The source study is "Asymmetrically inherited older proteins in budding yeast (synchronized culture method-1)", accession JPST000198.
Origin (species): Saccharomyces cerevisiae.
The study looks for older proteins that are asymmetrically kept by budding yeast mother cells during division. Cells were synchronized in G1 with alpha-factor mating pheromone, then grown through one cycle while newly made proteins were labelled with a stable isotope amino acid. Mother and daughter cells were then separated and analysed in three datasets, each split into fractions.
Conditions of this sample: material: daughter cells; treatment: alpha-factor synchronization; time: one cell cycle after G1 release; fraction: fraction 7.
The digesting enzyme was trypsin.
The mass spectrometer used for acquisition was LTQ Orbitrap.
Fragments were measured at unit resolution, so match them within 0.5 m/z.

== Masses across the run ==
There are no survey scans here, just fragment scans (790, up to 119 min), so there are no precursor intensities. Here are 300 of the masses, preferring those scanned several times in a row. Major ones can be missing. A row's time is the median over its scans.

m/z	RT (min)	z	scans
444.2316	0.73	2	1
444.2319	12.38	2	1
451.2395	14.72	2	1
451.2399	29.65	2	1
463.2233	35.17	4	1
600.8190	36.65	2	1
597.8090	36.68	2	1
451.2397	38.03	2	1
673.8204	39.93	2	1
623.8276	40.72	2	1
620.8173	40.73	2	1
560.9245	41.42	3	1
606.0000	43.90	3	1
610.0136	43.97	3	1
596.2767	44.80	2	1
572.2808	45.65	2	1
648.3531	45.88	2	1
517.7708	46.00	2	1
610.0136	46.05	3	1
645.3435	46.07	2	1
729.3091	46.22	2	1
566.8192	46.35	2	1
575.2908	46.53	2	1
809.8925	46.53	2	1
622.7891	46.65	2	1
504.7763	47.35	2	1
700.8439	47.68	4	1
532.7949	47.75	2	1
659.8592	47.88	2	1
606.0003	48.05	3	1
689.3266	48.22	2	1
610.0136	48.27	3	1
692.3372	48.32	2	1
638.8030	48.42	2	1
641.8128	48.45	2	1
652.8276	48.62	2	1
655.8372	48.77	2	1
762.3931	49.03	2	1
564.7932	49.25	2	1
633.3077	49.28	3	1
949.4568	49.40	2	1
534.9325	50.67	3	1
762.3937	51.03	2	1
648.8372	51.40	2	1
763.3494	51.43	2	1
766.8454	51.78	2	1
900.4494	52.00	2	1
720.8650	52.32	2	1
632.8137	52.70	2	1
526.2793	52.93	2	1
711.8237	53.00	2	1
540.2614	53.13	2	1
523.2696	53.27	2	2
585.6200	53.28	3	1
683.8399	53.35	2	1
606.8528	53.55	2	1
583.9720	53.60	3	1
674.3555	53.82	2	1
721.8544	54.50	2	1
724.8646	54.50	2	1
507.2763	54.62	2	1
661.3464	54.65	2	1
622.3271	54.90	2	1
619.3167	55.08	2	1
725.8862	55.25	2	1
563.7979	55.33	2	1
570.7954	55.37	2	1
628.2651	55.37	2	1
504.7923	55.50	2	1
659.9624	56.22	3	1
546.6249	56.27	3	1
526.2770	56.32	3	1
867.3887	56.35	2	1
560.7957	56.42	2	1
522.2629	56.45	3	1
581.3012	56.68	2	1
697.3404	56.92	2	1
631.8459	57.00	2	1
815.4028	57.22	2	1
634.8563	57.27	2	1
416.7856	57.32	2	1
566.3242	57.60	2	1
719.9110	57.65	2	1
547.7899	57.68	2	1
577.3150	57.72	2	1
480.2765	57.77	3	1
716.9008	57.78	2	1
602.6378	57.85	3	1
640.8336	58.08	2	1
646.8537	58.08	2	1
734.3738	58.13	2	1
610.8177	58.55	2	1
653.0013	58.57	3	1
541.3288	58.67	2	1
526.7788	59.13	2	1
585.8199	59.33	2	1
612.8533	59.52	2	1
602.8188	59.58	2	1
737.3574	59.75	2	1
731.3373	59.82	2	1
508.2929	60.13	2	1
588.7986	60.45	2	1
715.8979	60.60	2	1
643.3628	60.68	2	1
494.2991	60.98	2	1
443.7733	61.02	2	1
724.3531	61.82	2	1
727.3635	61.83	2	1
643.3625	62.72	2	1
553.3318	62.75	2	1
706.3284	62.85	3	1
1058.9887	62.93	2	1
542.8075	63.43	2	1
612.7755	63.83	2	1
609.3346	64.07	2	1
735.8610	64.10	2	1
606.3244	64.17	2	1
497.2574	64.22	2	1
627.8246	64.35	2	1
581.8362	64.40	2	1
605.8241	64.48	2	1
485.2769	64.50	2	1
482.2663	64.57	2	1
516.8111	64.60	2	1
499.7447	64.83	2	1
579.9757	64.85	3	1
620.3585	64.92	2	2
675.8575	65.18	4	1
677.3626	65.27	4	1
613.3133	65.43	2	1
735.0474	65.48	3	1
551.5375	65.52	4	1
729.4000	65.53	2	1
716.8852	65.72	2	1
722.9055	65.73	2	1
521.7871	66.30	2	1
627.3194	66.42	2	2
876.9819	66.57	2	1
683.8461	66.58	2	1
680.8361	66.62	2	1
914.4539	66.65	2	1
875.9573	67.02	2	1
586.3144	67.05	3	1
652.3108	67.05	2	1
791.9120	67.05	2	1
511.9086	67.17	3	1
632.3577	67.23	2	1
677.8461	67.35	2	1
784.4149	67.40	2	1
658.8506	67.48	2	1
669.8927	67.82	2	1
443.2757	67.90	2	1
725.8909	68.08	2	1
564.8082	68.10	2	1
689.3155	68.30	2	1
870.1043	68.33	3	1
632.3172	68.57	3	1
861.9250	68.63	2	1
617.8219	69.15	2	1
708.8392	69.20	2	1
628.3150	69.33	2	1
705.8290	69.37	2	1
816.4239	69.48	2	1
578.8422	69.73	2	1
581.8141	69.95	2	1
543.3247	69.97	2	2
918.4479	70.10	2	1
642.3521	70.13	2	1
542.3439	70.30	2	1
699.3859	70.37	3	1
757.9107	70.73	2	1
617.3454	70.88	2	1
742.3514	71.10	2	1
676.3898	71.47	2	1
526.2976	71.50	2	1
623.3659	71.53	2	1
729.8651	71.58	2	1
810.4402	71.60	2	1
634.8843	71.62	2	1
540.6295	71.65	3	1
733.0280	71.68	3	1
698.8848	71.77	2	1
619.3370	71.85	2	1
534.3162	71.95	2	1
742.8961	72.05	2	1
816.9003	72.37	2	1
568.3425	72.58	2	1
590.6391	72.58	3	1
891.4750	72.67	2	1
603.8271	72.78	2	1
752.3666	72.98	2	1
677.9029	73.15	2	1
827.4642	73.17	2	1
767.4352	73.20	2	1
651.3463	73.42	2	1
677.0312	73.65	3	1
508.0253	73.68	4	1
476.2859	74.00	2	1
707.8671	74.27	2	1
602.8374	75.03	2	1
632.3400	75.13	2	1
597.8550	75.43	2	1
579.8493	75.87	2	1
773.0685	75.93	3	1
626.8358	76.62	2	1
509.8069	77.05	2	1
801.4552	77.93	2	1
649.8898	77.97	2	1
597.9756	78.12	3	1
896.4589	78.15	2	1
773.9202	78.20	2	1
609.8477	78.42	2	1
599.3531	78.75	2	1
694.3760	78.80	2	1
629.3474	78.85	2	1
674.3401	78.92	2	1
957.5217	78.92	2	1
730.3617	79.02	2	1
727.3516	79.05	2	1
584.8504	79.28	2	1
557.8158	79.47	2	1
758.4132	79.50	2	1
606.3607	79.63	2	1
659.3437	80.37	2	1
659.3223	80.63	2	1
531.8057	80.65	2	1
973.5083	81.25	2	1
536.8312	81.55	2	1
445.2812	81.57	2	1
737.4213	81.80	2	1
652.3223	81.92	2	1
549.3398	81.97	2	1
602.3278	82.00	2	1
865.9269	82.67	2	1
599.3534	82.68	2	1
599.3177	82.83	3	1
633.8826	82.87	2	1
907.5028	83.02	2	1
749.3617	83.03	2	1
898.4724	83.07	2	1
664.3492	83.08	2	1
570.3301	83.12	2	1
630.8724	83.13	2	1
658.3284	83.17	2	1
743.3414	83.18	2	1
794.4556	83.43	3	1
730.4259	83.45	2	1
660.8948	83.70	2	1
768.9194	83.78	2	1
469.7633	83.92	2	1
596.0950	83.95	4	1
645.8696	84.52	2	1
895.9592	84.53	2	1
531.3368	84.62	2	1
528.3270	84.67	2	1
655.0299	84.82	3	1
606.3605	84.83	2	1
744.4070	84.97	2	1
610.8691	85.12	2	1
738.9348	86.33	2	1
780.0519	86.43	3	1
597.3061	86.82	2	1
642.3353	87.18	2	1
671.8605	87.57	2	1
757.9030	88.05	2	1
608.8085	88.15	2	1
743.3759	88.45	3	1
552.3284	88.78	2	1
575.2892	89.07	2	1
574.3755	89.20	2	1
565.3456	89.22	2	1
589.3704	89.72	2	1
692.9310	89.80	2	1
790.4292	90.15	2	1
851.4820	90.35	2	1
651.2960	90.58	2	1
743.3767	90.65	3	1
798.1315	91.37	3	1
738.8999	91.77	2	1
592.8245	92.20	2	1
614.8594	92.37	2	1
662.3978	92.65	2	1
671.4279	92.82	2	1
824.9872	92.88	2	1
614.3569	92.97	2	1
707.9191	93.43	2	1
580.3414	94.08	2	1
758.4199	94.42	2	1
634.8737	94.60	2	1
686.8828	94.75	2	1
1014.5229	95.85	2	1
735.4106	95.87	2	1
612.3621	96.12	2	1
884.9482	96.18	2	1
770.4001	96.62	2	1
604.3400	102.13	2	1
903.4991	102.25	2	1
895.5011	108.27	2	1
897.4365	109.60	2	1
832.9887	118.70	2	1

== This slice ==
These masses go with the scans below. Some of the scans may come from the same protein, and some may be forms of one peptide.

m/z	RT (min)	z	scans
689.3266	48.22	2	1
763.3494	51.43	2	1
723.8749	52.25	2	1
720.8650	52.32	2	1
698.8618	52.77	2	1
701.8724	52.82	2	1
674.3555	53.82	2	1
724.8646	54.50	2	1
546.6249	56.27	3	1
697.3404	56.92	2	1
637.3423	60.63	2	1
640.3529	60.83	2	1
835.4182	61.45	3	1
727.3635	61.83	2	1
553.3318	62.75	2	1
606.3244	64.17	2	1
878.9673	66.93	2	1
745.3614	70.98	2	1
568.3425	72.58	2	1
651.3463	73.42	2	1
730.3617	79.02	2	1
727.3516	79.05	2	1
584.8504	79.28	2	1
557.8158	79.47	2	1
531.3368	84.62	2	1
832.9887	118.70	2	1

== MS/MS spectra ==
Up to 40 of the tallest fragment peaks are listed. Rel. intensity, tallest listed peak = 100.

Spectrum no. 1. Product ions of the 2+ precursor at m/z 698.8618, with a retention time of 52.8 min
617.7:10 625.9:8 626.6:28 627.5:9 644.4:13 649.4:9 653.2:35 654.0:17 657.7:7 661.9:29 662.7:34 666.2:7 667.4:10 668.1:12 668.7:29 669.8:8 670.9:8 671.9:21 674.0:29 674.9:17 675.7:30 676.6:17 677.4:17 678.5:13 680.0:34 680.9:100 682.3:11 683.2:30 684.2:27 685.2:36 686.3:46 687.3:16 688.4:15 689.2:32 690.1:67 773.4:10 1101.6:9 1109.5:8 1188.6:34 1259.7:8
Top hit: HASTNINELEIR
Estimated confidence: 90%
Next best: none in contention
Protein: Carbamoyl phosphate synthase arginine-specific large chain (CPA2, P03965)
Interpreted peaks: {"773.4": "y(6)", "1101.6": "y(9)", "1188.6": "y(10)", "1259.7": "y(11)", "1109.5": "b(10)", "690.1": "p-H2O++"}

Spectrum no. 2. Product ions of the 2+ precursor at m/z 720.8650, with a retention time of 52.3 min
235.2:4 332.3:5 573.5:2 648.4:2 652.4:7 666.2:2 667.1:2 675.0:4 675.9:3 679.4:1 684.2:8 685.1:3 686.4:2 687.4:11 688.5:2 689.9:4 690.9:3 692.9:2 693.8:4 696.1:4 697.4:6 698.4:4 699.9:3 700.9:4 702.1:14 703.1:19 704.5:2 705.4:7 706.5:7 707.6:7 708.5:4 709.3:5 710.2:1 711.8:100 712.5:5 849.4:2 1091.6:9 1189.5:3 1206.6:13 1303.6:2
Top hit: HPDELYINGVQR
Estimated confidence: 99%
Next best: none in contention
Protein: Protein AFG1 (AFG1, P32317)
Interpreted peaks: {"573.5": "y(5)", "849.4": "y(7)", "1091.6": "y(9)", "1206.6": "y(10)", "652.4": "y(11)++", "235.2": "b(2)", "1189.5": "y(10)-NH3", "332.3": "b(3)-H2O", "711.8": "p-H2O++"}

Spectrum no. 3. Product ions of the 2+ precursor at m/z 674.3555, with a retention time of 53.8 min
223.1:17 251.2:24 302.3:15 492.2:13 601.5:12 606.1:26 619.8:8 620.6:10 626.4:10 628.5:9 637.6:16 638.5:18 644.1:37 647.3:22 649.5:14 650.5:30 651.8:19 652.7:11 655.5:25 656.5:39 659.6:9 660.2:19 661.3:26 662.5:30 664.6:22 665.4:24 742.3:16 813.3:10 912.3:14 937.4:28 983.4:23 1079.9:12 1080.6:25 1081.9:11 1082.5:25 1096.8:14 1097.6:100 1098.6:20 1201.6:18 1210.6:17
Top hit: HIC(+57.02)SEDAVAVLK(+6.02)
Estimated confidence: 99%
Next best: none in contention
Protein: Cytochrome c lysine N-methyltransferase 1 (CTM1, P38818)
Interpreted peaks: {"937.4": "y(9)", "1097.6": "y(10)", "1210.6": "y(11)", "606.1": "y(11)++", "251.2": "b(2)", "742.3": "b(6)", "813.3": "b(7)", "912.3": "b(8)", "983.4": "b(9)", "492.2": "b(9)++", "1082.5": "b(10)", "223.1": "a(2)", "665.4": "p-H2O++", "1098.6": "y(10) M+1"}

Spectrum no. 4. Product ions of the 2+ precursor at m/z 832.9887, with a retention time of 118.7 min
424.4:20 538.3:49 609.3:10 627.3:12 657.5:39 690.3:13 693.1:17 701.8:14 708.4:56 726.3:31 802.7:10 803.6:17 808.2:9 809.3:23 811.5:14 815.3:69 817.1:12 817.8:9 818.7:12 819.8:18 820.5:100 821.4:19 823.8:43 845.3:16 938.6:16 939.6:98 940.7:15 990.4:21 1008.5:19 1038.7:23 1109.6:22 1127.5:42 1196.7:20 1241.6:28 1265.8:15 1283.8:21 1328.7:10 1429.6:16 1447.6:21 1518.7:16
Top hit: unidentified

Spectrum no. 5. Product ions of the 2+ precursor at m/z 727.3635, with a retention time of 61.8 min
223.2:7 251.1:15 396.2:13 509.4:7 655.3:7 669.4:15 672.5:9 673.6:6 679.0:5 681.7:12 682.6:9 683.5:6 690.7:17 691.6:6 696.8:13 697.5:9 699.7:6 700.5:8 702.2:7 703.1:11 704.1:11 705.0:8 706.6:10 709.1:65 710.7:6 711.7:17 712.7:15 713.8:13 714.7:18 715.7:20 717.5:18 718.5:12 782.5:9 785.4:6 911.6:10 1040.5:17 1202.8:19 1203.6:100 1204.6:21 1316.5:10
Top hit: HIYEEIC(+57.02)SQLR(+6.02)
Estimated confidence: 99%
Next best: none in contention
Protein: Exportin-1 (CRM1, P30822)
Interpreted peaks: {"509.4": "y(4)", "669.4": "y(5)", "782.5": "y(6)", "911.6": "y(7)", "1040.5": "y(8)", "1203.6": "y(9)", "1316.5": "y(10)", "251.1": "b(2)", "672.5": "b(5)", "785.4": "b(6)", "396.2": "b(3)-H2O", "655.3": "b(5)-NH3", "223.2": "a(2)", "1204.6": "y(9) M+1"}

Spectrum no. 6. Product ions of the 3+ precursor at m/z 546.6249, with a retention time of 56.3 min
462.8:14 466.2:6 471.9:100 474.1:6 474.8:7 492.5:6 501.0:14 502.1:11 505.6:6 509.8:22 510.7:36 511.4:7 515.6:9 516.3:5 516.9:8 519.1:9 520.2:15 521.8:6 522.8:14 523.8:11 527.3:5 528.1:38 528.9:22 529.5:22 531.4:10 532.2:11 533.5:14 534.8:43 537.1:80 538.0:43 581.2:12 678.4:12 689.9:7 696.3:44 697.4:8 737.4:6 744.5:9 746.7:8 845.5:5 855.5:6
Top hit: HSVAADDPTDLHIIK(+6.02)
Estimated confidence: 99%
Next best: none in contention
Protein: Respiration factor 2 (RSF2, P46974)
Interpreted peaks: {"516.3": "y(4)", "744.5": "y(6)", "845.5": "y(7)", "471.9": "y(8)++", "529.5": "y(9)++", "466.2": "b(5)", "581.2": "b(6)", "696.3": "b(7)", "697.4": "b(7) M+1"}

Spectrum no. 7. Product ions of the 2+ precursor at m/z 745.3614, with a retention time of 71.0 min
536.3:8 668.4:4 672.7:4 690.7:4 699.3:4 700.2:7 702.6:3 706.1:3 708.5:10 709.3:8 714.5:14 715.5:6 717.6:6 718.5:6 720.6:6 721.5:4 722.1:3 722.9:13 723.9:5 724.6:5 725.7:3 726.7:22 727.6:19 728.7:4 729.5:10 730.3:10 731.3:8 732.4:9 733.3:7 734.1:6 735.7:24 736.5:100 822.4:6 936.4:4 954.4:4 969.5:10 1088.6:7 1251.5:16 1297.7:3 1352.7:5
Top hit: HTYGGNVVTDRDR
Estimated confidence: 90%
Next best: none in contention
Protein: Serine/threonine-protein kinase KIN4 (KIN4, Q01919)
Interpreted peaks: {"1088.6": "y(10)", "1251.5": "y(11)", "1352.7": "y(12)", "729.5": "b(7)", "1297.7": "b(12)-H2O", "736.5": "p-H2O++"}

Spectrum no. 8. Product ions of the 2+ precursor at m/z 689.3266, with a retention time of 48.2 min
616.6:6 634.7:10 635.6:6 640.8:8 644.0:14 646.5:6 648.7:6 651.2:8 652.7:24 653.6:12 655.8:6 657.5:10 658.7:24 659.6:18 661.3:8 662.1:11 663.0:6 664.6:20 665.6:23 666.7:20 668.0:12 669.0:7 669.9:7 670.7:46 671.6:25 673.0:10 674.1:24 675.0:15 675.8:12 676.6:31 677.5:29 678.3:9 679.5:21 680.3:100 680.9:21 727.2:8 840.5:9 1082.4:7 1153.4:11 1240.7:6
Top hit: HSAELIEQYC(+57.02)K
Estimated confidence: 99%
Next best: none in contention
Protein: Phosphoglycerate mutase 2 (GPM2, Q12008)
Interpreted peaks: {"727.2": "y(5)", "840.5": "y(6)", "1082.4": "y(8)", "1153.4": "y(9)", "1240.7": "y(10)", "651.2": "b(6)", "680.3": "p-H2O++"}

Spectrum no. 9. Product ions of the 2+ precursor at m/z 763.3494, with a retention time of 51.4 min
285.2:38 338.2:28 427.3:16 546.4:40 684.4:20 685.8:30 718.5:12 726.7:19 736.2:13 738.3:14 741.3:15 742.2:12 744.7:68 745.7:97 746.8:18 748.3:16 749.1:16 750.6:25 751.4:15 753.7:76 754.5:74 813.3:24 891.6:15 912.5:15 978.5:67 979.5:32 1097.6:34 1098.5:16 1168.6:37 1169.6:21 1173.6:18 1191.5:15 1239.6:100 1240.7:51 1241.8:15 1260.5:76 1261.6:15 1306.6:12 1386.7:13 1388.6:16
Top hit: HQSNFVEFSDSTK
Estimated confidence: 99%
Next best: none in contention
Protein: AP-2 complex subunit sigma (APS2, Q00381)
Interpreted peaks: {"684.4": "y(6)", "813.3": "y(7)", "912.5": "y(8)", "1173.6": "y(10)", "1260.5": "y(11)", "1388.6": "y(12)", "1191.5": "b(10)", "1261.6": "y(11) M+1"}

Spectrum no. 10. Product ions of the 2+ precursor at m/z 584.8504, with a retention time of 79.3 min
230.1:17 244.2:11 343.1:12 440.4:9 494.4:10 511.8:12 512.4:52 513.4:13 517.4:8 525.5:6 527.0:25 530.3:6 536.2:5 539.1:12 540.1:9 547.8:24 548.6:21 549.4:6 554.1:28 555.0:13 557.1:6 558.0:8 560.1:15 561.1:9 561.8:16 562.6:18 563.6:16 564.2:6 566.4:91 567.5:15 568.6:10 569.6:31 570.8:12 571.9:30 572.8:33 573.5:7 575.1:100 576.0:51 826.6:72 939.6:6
Top hit: DNLPVILVGTK
Estimated confidence: 98%
Next best: none in contention
Protein: GTP-binding protein RHB1 (RHB1, P25378)
Interpreted peaks: {"517.4": "y(5)", "826.6": "y(8)", "939.6": "y(9)", "230.1": "b(2)", "343.1": "b(3)", "440.4": "b(4)", "539.1": "b(5)"}

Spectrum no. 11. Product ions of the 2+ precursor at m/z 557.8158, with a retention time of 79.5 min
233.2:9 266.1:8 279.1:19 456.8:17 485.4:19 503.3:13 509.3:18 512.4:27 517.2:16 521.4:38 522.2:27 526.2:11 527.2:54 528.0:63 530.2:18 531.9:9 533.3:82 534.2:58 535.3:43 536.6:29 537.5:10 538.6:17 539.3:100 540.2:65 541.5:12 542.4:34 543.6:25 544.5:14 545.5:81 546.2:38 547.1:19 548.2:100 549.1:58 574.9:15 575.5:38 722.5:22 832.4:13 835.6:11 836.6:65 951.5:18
Top hit: YDNFPIVLK(+6.02)
Estimated confidence: 99%
Next best: none in contention
Protein: Aspartic proteinase 3 (YPS1, P32329)
Interpreted peaks: {"266.1": "y(2)", "575.5": "y(5)", "722.5": "y(6)", "836.6": "y(7)", "951.5": "y(8)", "279.1": "b(2)", "832.4": "b(7)-NH3"}

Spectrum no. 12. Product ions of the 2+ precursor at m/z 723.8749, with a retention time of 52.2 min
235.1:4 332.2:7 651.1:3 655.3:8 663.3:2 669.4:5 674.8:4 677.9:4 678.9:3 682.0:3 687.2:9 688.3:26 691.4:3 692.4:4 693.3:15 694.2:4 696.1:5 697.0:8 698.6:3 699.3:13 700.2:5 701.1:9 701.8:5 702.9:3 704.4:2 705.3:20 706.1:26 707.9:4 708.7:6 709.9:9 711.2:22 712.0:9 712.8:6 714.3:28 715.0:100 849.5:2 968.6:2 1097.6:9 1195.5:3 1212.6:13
Relative to scan 2, this peptide measures about 6.02 Da heavier. The peaks in common include scan 2's b(2). Shifted by that mass, divided by the ion's charge: that scan's y(9) to 1097.6, y(10) to 1212.6, y(11)++ to 655.3.
Top hit: HPDELYINGVQR(+6.02)
Estimated confidence: 90%
Next best: none in contention
Protein: Protein AFG1 (AFG1, P32317)
Interpreted peaks: {"692.4": "y(6)", "968.6": "y(8)", "1097.6": "y(9)", "1212.6": "y(10)", "655.3": "y(11)++", "235.1": "b(2)", "1195.5": "y(10)-NH3", "332.2": "b(3)-H2O", "715.0": "p-H2O++"}

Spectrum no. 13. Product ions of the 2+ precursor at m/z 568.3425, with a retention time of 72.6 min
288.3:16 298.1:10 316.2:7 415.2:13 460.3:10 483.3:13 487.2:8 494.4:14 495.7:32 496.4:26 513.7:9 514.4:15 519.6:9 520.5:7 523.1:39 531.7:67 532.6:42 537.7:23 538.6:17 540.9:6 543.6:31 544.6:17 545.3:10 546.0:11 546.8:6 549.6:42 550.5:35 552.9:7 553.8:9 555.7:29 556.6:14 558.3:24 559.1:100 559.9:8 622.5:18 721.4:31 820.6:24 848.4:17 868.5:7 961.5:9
Top hit: DTVVVQSLIR(+6.02)
Estimated confidence: 99%
Next best: none in contention
Protein: Myosin-2 (MYO2, P19524)
Interpreted peaks: {"494.4": "y(4)", "622.5": "y(5)", "721.4": "y(6)", "820.6": "y(7)", "460.3": "y(8)++", "316.2": "b(3)", "415.2": "b(4)", "514.4": "b(5)", "298.1": "b(3)-H2O", "496.4": "b(5)-H2O", "288.3": "a(3)", "559.1": "p-H2O++"}

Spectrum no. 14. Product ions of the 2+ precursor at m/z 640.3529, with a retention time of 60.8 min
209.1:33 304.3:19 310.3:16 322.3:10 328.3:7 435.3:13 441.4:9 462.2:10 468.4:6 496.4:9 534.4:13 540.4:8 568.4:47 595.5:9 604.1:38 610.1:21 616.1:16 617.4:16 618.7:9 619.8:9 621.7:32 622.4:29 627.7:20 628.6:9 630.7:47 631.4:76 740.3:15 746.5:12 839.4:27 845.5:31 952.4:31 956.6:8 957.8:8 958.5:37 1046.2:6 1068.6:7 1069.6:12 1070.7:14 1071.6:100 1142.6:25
Top hit: HALIVYDDLSK(+6.02)
Estimated confidence: 99%
Next best: none in contention
Protein: ATP synthase subunit alpha, mitochondrial (ATP1, P07251)
Interpreted peaks: {"468.4": "y(4)", "746.5": "y(6)", "845.5": "y(7)", "958.5": "y(8)", "1071.6": "y(9)", "1142.6": "y(10)", "209.1": "b(2)", "322.3": "b(3)", "435.3": "b(4)", "534.4": "b(5)", "304.3": "b(3)-H2O", "631.4": "p-H2O++"}

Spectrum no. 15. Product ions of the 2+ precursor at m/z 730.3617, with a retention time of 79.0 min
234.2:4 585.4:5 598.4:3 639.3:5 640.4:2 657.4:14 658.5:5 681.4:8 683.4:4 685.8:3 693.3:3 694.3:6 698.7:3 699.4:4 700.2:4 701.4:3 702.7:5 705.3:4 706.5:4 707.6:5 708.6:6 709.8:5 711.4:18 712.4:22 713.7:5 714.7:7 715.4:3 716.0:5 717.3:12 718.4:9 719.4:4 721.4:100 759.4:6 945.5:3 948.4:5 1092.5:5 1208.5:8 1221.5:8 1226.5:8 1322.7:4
Top hit: HTEFSVGSLFDSK(+6.02)
Estimated confidence: 99%
Next best: none in contention
Protein: Outer spore wall protein 7 (OSW7, P43611)
Interpreted peaks: {"759.4": "y(7)", "945.5": "y(9)", "1092.5": "y(10)", "1221.5": "y(11)", "1322.7": "y(12)", "598.4": "y(5)-NH3", "683.4": "b(6)-H2O", "721.4": "p-H2O++"}

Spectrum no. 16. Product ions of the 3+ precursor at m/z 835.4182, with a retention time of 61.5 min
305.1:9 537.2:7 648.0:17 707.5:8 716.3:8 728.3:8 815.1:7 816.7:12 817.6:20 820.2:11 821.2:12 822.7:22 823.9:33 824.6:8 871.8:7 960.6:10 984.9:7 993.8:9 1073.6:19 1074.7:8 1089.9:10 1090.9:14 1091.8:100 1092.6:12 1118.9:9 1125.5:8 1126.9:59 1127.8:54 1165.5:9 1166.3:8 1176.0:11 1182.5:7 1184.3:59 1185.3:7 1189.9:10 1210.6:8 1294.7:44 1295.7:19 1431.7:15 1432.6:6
Top hit: HNAPVNEVVIHPNQGELISC(+57.02)DR(+6.02)
Estimated confidence: 90%
Next best: none in contention
Protein: Target of rapamycin complex subunit LST8 (LST8, P41318)
Interpreted peaks: {"1294.7": "y(11)", "648.0": "y(11)++", "1431.7": "y(12)", "716.3": "y(12)++", "822.7": "y(14)++", "871.8": "y(15)++", "993.8": "y(17)++", "1091.8": "y(19)++", "728.3": "y(19)+++", "1126.9": "y(20)++", "1184.3": "y(21)++", "960.6": "b(9)", "1073.6": "b(10)", "537.2": "b(10)++", "1210.6": "b(11)", "707.5": "y(12)-H2O++", "305.1": "b(3)-H2O", "1074.7": "b(10) M+1", "1295.7": "y(11) M+1", "1432.6": "y(12) M+1"}

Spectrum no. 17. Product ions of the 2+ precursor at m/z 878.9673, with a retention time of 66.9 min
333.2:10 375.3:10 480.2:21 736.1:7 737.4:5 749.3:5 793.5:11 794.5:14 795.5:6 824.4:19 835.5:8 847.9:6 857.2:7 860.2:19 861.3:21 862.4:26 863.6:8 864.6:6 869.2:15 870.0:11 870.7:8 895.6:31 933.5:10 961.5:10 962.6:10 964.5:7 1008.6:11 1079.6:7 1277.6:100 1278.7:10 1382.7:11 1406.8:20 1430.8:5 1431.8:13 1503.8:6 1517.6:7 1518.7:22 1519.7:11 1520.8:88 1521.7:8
Top hit: HVNEPTAIASLQDTVR(+6.02)
Estimated confidence: 99%
Next best: none in contention
Protein: Glutamate synthase [NADH] (GLT1, Q12680)
Interpreted peaks: {"737.4": "y(6)", "824.4": "y(7)", "895.6": "y(8)", "1008.6": "y(9)", "1079.6": "y(10)", "1277.6": "y(12)", "1406.8": "y(13)", "1520.8": "y(14)", "480.2": "b(4)", "749.3": "b(7)", "862.4": "b(8)", "933.5": "b(9)", "1503.8": "y(14)-NH3", "333.2": "b(3)-H2O", "870.7": "p-NH3++", "863.6": "b(8) M+1", "1278.7": "y(12) M+1", "1521.7": "y(14) M+1"}

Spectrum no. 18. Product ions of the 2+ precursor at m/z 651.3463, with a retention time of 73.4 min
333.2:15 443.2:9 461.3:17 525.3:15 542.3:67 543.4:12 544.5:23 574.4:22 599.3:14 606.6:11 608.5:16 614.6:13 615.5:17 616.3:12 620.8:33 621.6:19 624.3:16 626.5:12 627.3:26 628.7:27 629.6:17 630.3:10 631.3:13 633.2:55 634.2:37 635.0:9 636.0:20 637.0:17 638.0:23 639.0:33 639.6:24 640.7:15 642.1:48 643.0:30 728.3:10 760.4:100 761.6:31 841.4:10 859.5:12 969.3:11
Top hit: DVNNVWIQSVK
Estimated confidence: 99%
Next best: none in contention
Protein: Oxysterol-binding protein homolog 1 (SWH1, P35845)
Interpreted peaks: {"333.2": "y(3)", "461.3": "y(4)", "574.4": "y(5)", "760.4": "y(6)", "859.5": "y(7)", "544.5": "y(9)++", "443.2": "b(4)", "542.3": "b(5)", "728.3": "b(6)", "841.4": "b(7)", "525.3": "b(5)-NH3", "642.1": "p-H2O++", "543.4": "b(5) M+1", "761.6": "y(6) M+1"}

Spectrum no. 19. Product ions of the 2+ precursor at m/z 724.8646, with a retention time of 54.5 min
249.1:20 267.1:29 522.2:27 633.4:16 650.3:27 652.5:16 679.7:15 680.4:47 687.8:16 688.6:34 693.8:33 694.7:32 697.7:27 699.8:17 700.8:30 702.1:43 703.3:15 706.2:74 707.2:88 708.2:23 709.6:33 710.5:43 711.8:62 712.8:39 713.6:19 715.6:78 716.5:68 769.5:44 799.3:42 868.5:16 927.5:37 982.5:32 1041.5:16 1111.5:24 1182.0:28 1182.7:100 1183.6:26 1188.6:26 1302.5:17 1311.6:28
Top hit: HEAENVLQNFNK(+6.02)
Estimated confidence: 99%
Next best: none in contention
Protein: Protein NRD1 (NRD1, P53617)
Interpreted peaks: {"769.5": "y(6)", "868.5": "y(7)", "982.5": "y(8)", "1111.5": "y(9)", "1182.7": "y(10)", "1311.6": "y(11)", "680.4": "b(6)", "249.1": "b(2)-H2O or y(2)-H2O", "267.1": "b(2) or y(2)", "715.6": "p-H2O++", "1183.6": "y(10) M+1"}

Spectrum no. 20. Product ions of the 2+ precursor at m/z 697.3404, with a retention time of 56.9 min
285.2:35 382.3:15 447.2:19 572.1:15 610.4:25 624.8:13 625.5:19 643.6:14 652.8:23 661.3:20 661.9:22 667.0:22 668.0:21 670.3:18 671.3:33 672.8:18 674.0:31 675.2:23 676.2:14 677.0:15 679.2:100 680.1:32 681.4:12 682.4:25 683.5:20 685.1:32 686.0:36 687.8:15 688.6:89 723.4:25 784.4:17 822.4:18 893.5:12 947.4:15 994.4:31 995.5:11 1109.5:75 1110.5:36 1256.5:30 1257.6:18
Top hit: HFDTAVLYGNEK
Estimated confidence: 99%
Next best: none in contention
Protein: Uncharacterized oxidoreductase YJR096W (YJR096W, P47137)
Interpreted peaks: {"447.2": "y(4)", "610.4": "y(5)", "723.4": "y(6)", "822.4": "y(7)", "893.5": "y(8)", "994.4": "y(9)", "1109.5": "y(10)", "1256.5": "y(11)", "285.2": "b(2)", "572.1": "b(5)", "671.3": "b(6)", "784.4": "b(7)", "947.4": "b(8)", "382.3": "b(3)-H2O", "688.6": "p-H2O++", "995.5": "y(9) M+1", "1110.5": "y(10) M+1", "1257.6": "y(11) M+1"}

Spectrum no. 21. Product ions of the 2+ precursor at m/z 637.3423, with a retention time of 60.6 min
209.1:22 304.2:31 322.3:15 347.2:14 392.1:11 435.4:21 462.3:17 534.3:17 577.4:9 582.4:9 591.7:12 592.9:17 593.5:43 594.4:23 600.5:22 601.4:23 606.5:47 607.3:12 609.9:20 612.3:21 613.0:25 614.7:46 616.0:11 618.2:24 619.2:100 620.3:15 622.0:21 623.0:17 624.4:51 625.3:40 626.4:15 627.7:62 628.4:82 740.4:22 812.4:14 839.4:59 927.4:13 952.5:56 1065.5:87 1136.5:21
Relative to scan 14, this peptide measures about 6.02 Da lighter. Shared peaks include scan 14's b(2), b(3), b(4) and b(5). Shifted by that mass: that scan's y(4) to 462.3, y(6) to 740.4, y(7) to 839.4, y(8) to 952.5, y(9) to 1065.5.
Top hit: HALIVYDDLSK
Estimated confidence: 99%
Next best: none in contention
Protein: ATP synthase subunit alpha, mitochondrial (ATP1, P07251)
Interpreted peaks: {"347.2": "y(3)", "462.3": "y(4)", "577.4": "y(5)", "740.4": "y(6)", "839.4": "y(7)", "952.5": "y(8)", "1065.5": "y(9)", "1136.5": "y(10)", "209.1": "b(2)", "322.3": "b(3)", "435.4": "b(4)", "534.3": "b(5)", "812.4": "b(7)", "927.4": "b(8)", "304.2": "b(3)-H2O", "628.4": "p-H2O++"}

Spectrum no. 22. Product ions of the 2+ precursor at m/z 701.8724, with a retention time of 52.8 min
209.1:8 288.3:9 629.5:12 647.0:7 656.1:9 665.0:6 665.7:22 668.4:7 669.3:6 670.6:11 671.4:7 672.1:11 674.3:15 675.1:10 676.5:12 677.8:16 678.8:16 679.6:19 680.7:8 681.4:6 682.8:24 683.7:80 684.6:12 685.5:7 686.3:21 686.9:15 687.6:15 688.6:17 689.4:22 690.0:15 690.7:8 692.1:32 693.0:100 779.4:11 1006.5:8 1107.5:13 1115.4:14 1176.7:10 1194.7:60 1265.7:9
Compared with scan 1, the neutral mass is about 6.02 Da heavier. Moved by the same mass: that scan's y(6) to 779.4, y(9) to 1107.5, y(10) to 1194.7, y(11) to 1265.7.
Top hit: HASTNINELEIR(+6.02)
Estimated confidence: 99%
Next best: none in contention
Protein: Carbamoyl phosphate synthase arginine-specific large chain (CPA2, P03965)
Interpreted peaks: {"779.4": "y(6)", "1006.5": "y(8)", "1107.5": "y(9)", "1194.7": "y(10)", "1265.7": "y(11)", "209.1": "b(2)", "1176.7": "y(10)-H2O", "693.0": "p-H2O++"}

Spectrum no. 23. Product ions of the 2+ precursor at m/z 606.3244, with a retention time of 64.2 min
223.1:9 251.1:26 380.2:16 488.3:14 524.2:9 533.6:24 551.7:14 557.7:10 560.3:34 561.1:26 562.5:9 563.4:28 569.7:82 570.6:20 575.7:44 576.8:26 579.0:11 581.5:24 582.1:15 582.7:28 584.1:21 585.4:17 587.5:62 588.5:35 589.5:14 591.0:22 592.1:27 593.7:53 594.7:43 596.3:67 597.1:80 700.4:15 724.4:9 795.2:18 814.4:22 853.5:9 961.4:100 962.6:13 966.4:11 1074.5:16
Top hit: HLFNPDEIVK
Estimated confidence: 99%
Next best: none in contention
Protein: Protein TRI1 (TRI1, Q05024)
Interpreted peaks: {"488.3": "y(4)", "700.4": "y(6)", "814.4": "y(7)", "961.4": "y(8)", "1074.5": "y(9)", "251.1": "b(2)", "724.4": "b(6)", "853.5": "b(7)", "966.4": "b(8)", "585.4": "y(5)-H2O", "380.2": "b(3)-H2O", "592.1": "b(5)-NH3", "223.1": "a(2)", "597.1": "p-H2O++", "962.6": "y(8) M+1"}

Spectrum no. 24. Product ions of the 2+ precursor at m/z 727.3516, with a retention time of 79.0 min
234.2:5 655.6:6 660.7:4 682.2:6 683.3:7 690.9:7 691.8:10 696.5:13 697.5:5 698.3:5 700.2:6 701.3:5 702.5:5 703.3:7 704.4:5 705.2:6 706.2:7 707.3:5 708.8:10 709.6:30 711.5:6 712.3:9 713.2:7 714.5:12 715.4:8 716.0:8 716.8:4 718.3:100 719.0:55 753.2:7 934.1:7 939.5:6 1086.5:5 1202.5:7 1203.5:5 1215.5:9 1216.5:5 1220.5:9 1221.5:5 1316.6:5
Compared with scan 15, this peptide measures about 6.02 Da lighter. Moved by the same mass: scan 15's y(7) to 753.2, y(9) to 939.5, y(10) to 1086.5, y(11) to 1215.5, y(12) to 1316.6.
Top hit: HTEFSVGSLFDSK
Estimated confidence: 99%
Next best: none in contention
Protein: Outer spore wall protein 7 (OSW7, P43611)
Interpreted peaks: {"234.2": "y(2)", "753.2": "y(7)", "939.5": "y(9)", "1086.5": "y(10)", "1215.5": "y(11)", "1316.6": "y(12)", "701.3": "b(6)", "1220.5": "b(11)", "683.3": "b(6)-H2O", "1202.5": "b(11)-H2O", "718.3": "p-H2O++", "1216.5": "y(11) M+1", "1221.5": "b(11) M+1"}

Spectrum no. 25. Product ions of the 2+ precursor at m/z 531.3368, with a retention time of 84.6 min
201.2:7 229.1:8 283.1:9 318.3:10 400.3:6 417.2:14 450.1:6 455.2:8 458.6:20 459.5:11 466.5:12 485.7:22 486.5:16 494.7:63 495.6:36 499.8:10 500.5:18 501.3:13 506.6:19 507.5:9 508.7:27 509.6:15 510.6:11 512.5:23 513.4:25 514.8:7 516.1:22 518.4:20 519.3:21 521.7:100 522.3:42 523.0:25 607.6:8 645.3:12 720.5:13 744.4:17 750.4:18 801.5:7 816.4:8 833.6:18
Top hit: DIIIALVGNK(+6.02)
Estimated confidence: 30%
Next best: none in contention
Protein: Vacuolar protein sorting-associated protein 21 (VPS21, P36017), if the peptide is right
Interpreted peaks: {"607.6": "y(6)", "720.5": "y(7)", "833.6": "y(8)", "229.1": "b(2)", "455.2": "b(4)", "519.3": "y(5)-NH3", "201.2": "a(2)", "522.3": "p-H2O++"}

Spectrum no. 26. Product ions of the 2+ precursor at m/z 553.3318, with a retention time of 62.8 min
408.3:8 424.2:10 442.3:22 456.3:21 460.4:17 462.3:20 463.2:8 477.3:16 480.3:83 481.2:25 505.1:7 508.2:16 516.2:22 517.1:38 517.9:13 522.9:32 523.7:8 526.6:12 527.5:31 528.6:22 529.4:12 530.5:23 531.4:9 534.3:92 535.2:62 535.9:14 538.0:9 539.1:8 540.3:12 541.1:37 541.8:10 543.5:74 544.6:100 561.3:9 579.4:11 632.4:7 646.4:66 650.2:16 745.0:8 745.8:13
Top hit: SDGTVLAPIVK(+6.02)
Estimated confidence: 45%
Next best: none in contention
Protein: Transposon Ty1-GR3 Gag-Pol polyprotein (TY1B-GR3, Q12316) (or a close relative), if the peptide is right
Interpreted peaks: {"462.3": "y(4)", "646.4": "y(6)", "745.8": "y(7)", "460.4": "b(5)", "442.3": "b(5)-H2O", "544.6": "p-H2O++", "463.2": "y(4) M+1"}

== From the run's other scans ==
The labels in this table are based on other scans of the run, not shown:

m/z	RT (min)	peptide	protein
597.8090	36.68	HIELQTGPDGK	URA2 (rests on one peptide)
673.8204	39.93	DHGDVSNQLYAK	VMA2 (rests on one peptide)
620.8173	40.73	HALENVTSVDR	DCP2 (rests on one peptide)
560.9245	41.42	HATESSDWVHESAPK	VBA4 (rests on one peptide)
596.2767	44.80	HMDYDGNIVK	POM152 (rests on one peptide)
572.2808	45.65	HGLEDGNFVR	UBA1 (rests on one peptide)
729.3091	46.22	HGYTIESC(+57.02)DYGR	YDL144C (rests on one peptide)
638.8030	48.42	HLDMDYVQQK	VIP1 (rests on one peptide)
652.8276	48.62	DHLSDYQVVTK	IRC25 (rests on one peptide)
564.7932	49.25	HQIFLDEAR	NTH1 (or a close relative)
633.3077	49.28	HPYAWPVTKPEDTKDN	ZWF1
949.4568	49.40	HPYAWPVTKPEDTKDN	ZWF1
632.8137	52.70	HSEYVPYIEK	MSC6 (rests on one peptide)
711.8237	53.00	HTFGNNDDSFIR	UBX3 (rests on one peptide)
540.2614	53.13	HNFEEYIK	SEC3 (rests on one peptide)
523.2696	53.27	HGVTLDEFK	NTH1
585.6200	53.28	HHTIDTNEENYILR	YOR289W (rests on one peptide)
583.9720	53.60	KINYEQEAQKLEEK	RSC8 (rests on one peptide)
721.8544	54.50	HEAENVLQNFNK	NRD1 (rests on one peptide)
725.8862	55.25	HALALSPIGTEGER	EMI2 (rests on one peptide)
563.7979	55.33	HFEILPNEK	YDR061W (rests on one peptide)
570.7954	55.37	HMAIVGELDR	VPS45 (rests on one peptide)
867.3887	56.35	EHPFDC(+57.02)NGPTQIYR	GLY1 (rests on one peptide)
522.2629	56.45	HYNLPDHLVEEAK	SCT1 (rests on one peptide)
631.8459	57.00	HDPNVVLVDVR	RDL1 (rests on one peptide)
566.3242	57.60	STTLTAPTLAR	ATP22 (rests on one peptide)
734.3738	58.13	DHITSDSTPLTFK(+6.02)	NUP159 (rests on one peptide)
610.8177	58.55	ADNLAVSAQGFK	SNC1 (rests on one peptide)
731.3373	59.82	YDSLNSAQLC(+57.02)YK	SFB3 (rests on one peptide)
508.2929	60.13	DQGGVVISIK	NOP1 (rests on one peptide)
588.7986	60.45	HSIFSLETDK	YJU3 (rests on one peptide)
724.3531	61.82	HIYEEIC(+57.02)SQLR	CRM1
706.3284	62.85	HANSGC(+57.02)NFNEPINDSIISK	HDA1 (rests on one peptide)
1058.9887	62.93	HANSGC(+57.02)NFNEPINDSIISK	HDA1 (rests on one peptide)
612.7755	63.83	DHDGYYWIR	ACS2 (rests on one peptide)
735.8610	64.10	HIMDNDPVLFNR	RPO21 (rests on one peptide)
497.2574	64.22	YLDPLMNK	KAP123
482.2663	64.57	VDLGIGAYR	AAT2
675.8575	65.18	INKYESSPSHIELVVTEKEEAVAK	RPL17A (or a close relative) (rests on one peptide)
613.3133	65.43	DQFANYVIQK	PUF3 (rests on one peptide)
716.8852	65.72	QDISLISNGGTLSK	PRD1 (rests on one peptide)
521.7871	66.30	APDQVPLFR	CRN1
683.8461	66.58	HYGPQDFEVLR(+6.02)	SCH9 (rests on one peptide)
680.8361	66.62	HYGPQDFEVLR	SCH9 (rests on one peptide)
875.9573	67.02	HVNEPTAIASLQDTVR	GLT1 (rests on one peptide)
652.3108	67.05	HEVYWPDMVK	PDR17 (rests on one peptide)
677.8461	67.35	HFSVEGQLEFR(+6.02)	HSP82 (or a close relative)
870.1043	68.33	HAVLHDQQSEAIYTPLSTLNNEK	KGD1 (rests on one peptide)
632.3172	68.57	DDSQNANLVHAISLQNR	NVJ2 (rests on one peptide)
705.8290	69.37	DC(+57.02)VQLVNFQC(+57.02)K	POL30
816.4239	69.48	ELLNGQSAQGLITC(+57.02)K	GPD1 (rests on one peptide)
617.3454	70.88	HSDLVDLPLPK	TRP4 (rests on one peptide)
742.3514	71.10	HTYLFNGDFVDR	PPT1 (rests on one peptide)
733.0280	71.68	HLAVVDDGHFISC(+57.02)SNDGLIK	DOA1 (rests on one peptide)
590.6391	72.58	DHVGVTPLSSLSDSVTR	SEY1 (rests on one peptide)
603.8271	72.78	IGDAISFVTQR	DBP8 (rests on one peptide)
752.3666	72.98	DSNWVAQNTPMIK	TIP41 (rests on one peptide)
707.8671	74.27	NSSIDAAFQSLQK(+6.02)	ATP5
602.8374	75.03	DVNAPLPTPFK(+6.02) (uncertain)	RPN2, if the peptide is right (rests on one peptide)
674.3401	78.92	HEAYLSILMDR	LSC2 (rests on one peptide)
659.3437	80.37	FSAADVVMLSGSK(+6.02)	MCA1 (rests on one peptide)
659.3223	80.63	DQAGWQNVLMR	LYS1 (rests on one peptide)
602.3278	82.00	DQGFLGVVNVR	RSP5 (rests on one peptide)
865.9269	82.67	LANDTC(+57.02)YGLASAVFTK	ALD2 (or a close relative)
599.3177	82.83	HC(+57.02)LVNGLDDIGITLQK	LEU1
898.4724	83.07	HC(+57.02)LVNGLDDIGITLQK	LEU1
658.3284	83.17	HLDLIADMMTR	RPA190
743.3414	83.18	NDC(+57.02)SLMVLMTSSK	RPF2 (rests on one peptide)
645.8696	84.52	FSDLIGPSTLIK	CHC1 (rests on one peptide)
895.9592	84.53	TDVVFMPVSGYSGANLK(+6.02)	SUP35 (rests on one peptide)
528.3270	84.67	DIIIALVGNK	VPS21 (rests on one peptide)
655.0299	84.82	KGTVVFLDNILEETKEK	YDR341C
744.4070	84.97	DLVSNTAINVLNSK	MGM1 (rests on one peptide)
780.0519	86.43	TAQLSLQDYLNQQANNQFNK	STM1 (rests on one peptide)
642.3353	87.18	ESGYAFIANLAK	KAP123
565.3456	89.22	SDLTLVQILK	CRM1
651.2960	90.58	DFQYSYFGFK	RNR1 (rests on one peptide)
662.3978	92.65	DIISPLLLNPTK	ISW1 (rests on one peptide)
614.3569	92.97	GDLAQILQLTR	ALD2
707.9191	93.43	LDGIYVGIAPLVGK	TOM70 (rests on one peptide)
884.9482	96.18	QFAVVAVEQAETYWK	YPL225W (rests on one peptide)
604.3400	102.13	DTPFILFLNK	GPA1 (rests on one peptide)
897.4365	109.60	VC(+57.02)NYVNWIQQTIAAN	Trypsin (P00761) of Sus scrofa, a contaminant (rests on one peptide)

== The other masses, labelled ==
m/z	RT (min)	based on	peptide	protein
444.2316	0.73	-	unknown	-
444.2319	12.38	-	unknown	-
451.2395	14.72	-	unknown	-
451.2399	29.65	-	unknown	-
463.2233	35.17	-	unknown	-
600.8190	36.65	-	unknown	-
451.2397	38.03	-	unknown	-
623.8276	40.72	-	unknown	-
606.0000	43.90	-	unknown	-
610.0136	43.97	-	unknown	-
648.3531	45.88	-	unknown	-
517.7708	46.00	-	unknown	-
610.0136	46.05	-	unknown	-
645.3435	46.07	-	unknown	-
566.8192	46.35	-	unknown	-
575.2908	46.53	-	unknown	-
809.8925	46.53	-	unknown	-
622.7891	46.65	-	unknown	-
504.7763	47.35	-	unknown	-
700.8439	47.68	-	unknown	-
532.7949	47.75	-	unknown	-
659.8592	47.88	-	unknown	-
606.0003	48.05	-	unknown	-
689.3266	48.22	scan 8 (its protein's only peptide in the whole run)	HSAELIEQYC(+57.02)K	GPM2 (rests on one peptide)
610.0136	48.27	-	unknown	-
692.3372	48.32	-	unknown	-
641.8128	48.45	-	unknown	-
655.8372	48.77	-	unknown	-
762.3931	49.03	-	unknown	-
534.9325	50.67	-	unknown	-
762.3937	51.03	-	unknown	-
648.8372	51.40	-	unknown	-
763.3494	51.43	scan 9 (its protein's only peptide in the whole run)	HQSNFVEFSDSTK	APS2 (rests on one peptide)
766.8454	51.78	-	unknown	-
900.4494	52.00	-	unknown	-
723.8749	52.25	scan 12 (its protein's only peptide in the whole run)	HPDELYINGVQR(+6.02)	AFG1 (rests on one peptide)
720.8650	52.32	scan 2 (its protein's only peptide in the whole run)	HPDELYINGVQR	AFG1 (rests on one peptide)
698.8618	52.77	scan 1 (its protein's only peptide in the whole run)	HASTNINELEIR	CPA2 (rests on one peptide)
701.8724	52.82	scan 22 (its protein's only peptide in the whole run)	HASTNINELEIR(+6.02)	CPA2 (rests on one peptide)
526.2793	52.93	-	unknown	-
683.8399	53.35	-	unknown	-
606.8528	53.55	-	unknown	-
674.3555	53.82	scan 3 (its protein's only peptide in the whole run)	HIC(+57.02)SEDAVAVLK(+6.02)	CTM1 (rests on one peptide)
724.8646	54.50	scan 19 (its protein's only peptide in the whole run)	HEAENVLQNFNK(+6.02)	NRD1 (rests on one peptide)
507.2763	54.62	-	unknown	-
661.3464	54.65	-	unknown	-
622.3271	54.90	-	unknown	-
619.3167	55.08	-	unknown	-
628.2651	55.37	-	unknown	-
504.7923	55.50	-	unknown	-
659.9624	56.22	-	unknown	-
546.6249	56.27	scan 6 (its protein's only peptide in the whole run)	HSVAADDPTDLHIIK(+6.02)	RSF2 (rests on one peptide)
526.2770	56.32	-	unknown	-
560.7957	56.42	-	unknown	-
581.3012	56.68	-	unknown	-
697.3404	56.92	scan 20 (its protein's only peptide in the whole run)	HFDTAVLYGNEK	YJR096W (rests on one peptide)
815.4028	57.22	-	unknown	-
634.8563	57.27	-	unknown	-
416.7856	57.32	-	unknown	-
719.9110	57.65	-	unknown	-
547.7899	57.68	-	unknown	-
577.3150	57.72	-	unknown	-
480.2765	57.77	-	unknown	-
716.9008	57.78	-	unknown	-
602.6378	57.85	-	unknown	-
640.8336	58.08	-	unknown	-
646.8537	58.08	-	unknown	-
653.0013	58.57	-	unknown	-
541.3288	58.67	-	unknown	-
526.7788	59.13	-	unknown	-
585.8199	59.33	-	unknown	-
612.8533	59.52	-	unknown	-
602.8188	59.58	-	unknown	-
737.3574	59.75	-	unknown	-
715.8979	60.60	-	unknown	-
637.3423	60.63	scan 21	HALIVYDDLSK	ATP1
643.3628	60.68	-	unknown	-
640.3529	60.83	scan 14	HALIVYDDLSK(+6.02)	ATP1
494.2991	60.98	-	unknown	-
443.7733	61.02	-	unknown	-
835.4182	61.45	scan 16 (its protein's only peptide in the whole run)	HNAPVNEVVIHPNQGELISC(+57.02)DR(+6.02)	LST8 (rests on one peptide)
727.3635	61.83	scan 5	HIYEEIC(+57.02)SQLR(+6.02)	CRM1
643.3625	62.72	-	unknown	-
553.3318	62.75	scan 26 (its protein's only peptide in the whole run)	SDGTVLAPIVK(+6.02) (only a guess)	TY1B-GR3 (or a close relative), if the peptide is right (rests on one peptide)
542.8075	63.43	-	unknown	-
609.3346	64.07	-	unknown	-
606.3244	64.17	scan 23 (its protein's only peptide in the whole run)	HLFNPDEIVK	TRI1 (rests on one peptide)
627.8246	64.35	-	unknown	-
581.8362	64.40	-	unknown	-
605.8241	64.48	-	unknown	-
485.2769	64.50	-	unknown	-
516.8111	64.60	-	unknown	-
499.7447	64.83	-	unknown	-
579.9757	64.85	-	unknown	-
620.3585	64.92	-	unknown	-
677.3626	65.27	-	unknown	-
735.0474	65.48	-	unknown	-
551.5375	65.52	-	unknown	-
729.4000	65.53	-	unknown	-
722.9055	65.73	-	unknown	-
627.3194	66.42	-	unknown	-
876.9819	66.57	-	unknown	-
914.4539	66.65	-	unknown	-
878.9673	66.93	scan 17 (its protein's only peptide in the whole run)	HVNEPTAIASLQDTVR(+6.02)	GLT1 (rests on one peptide)
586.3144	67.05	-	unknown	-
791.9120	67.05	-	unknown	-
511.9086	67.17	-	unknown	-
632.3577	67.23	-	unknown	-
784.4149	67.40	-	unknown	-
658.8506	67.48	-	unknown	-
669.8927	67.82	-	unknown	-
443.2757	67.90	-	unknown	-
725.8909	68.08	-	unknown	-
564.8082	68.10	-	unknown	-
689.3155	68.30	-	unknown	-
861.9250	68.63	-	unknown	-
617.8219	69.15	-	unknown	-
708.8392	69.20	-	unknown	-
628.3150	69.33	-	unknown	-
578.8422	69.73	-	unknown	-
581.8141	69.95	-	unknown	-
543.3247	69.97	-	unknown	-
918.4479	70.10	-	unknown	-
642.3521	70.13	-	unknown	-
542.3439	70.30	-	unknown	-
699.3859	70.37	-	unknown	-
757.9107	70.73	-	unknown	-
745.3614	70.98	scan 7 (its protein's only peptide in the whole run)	HTYGGNVVTDRDR	KIN4 (rests on one peptide)
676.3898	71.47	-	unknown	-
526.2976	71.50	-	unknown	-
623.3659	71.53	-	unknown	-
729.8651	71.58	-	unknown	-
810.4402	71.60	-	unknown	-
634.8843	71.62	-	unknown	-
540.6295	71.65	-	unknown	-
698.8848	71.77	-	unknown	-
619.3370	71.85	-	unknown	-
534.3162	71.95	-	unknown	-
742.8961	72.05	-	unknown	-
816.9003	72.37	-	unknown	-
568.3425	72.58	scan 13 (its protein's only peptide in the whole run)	DTVVVQSLIR(+6.02)	MYO2 (rests on one peptide)
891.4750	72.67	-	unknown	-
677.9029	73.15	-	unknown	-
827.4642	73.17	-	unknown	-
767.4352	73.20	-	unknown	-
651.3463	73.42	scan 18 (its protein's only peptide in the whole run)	DVNNVWIQSVK	SWH1 (rests on one peptide)
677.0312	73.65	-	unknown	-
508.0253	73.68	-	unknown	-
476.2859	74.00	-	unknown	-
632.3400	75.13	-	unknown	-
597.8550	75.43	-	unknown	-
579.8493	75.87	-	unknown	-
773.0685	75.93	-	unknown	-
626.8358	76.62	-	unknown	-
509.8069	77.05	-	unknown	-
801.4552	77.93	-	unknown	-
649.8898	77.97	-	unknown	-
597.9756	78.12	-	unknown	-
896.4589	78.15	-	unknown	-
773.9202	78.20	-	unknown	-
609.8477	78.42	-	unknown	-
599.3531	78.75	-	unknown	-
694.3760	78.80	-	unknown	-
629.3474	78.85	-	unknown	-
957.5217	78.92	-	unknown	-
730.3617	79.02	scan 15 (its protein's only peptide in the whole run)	HTEFSVGSLFDSK(+6.02)	OSW7 (rests on one peptide)
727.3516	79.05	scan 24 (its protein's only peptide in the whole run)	HTEFSVGSLFDSK	OSW7 (rests on one peptide)
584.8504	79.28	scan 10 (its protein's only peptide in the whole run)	DNLPVILVGTK	RHB1 (rests on one peptide)
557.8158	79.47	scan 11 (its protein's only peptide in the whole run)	YDNFPIVLK(+6.02)	YPS1 (rests on one peptide)
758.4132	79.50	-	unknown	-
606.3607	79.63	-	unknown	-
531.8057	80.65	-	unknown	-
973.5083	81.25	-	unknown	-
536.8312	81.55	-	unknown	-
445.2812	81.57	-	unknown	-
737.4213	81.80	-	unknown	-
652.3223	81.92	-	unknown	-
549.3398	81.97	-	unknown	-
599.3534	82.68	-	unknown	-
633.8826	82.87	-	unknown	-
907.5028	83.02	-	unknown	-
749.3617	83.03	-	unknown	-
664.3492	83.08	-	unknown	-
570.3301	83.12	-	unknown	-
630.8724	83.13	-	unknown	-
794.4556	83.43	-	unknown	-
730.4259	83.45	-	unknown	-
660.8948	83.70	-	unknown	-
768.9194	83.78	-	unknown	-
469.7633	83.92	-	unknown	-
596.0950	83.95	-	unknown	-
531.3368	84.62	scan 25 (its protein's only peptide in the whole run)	DIIIALVGNK(+6.02) (only a guess)	VPS21, if the peptide is right (rests on one peptide)
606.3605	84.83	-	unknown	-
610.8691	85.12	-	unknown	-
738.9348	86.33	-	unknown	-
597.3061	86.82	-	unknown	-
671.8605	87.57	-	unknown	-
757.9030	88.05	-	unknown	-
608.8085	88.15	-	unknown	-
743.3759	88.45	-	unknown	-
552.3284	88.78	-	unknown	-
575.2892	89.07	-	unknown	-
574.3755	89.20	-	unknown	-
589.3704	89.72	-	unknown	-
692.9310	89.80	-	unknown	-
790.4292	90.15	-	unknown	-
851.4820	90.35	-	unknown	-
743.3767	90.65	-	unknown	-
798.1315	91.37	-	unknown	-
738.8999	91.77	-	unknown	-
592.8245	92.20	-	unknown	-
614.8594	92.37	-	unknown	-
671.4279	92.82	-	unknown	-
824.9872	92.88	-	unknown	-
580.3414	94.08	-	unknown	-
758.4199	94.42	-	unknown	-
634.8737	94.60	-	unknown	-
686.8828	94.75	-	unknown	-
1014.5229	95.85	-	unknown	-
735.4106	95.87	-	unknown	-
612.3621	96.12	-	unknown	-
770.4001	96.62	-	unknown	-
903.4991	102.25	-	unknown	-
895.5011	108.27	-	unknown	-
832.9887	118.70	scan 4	unknown	-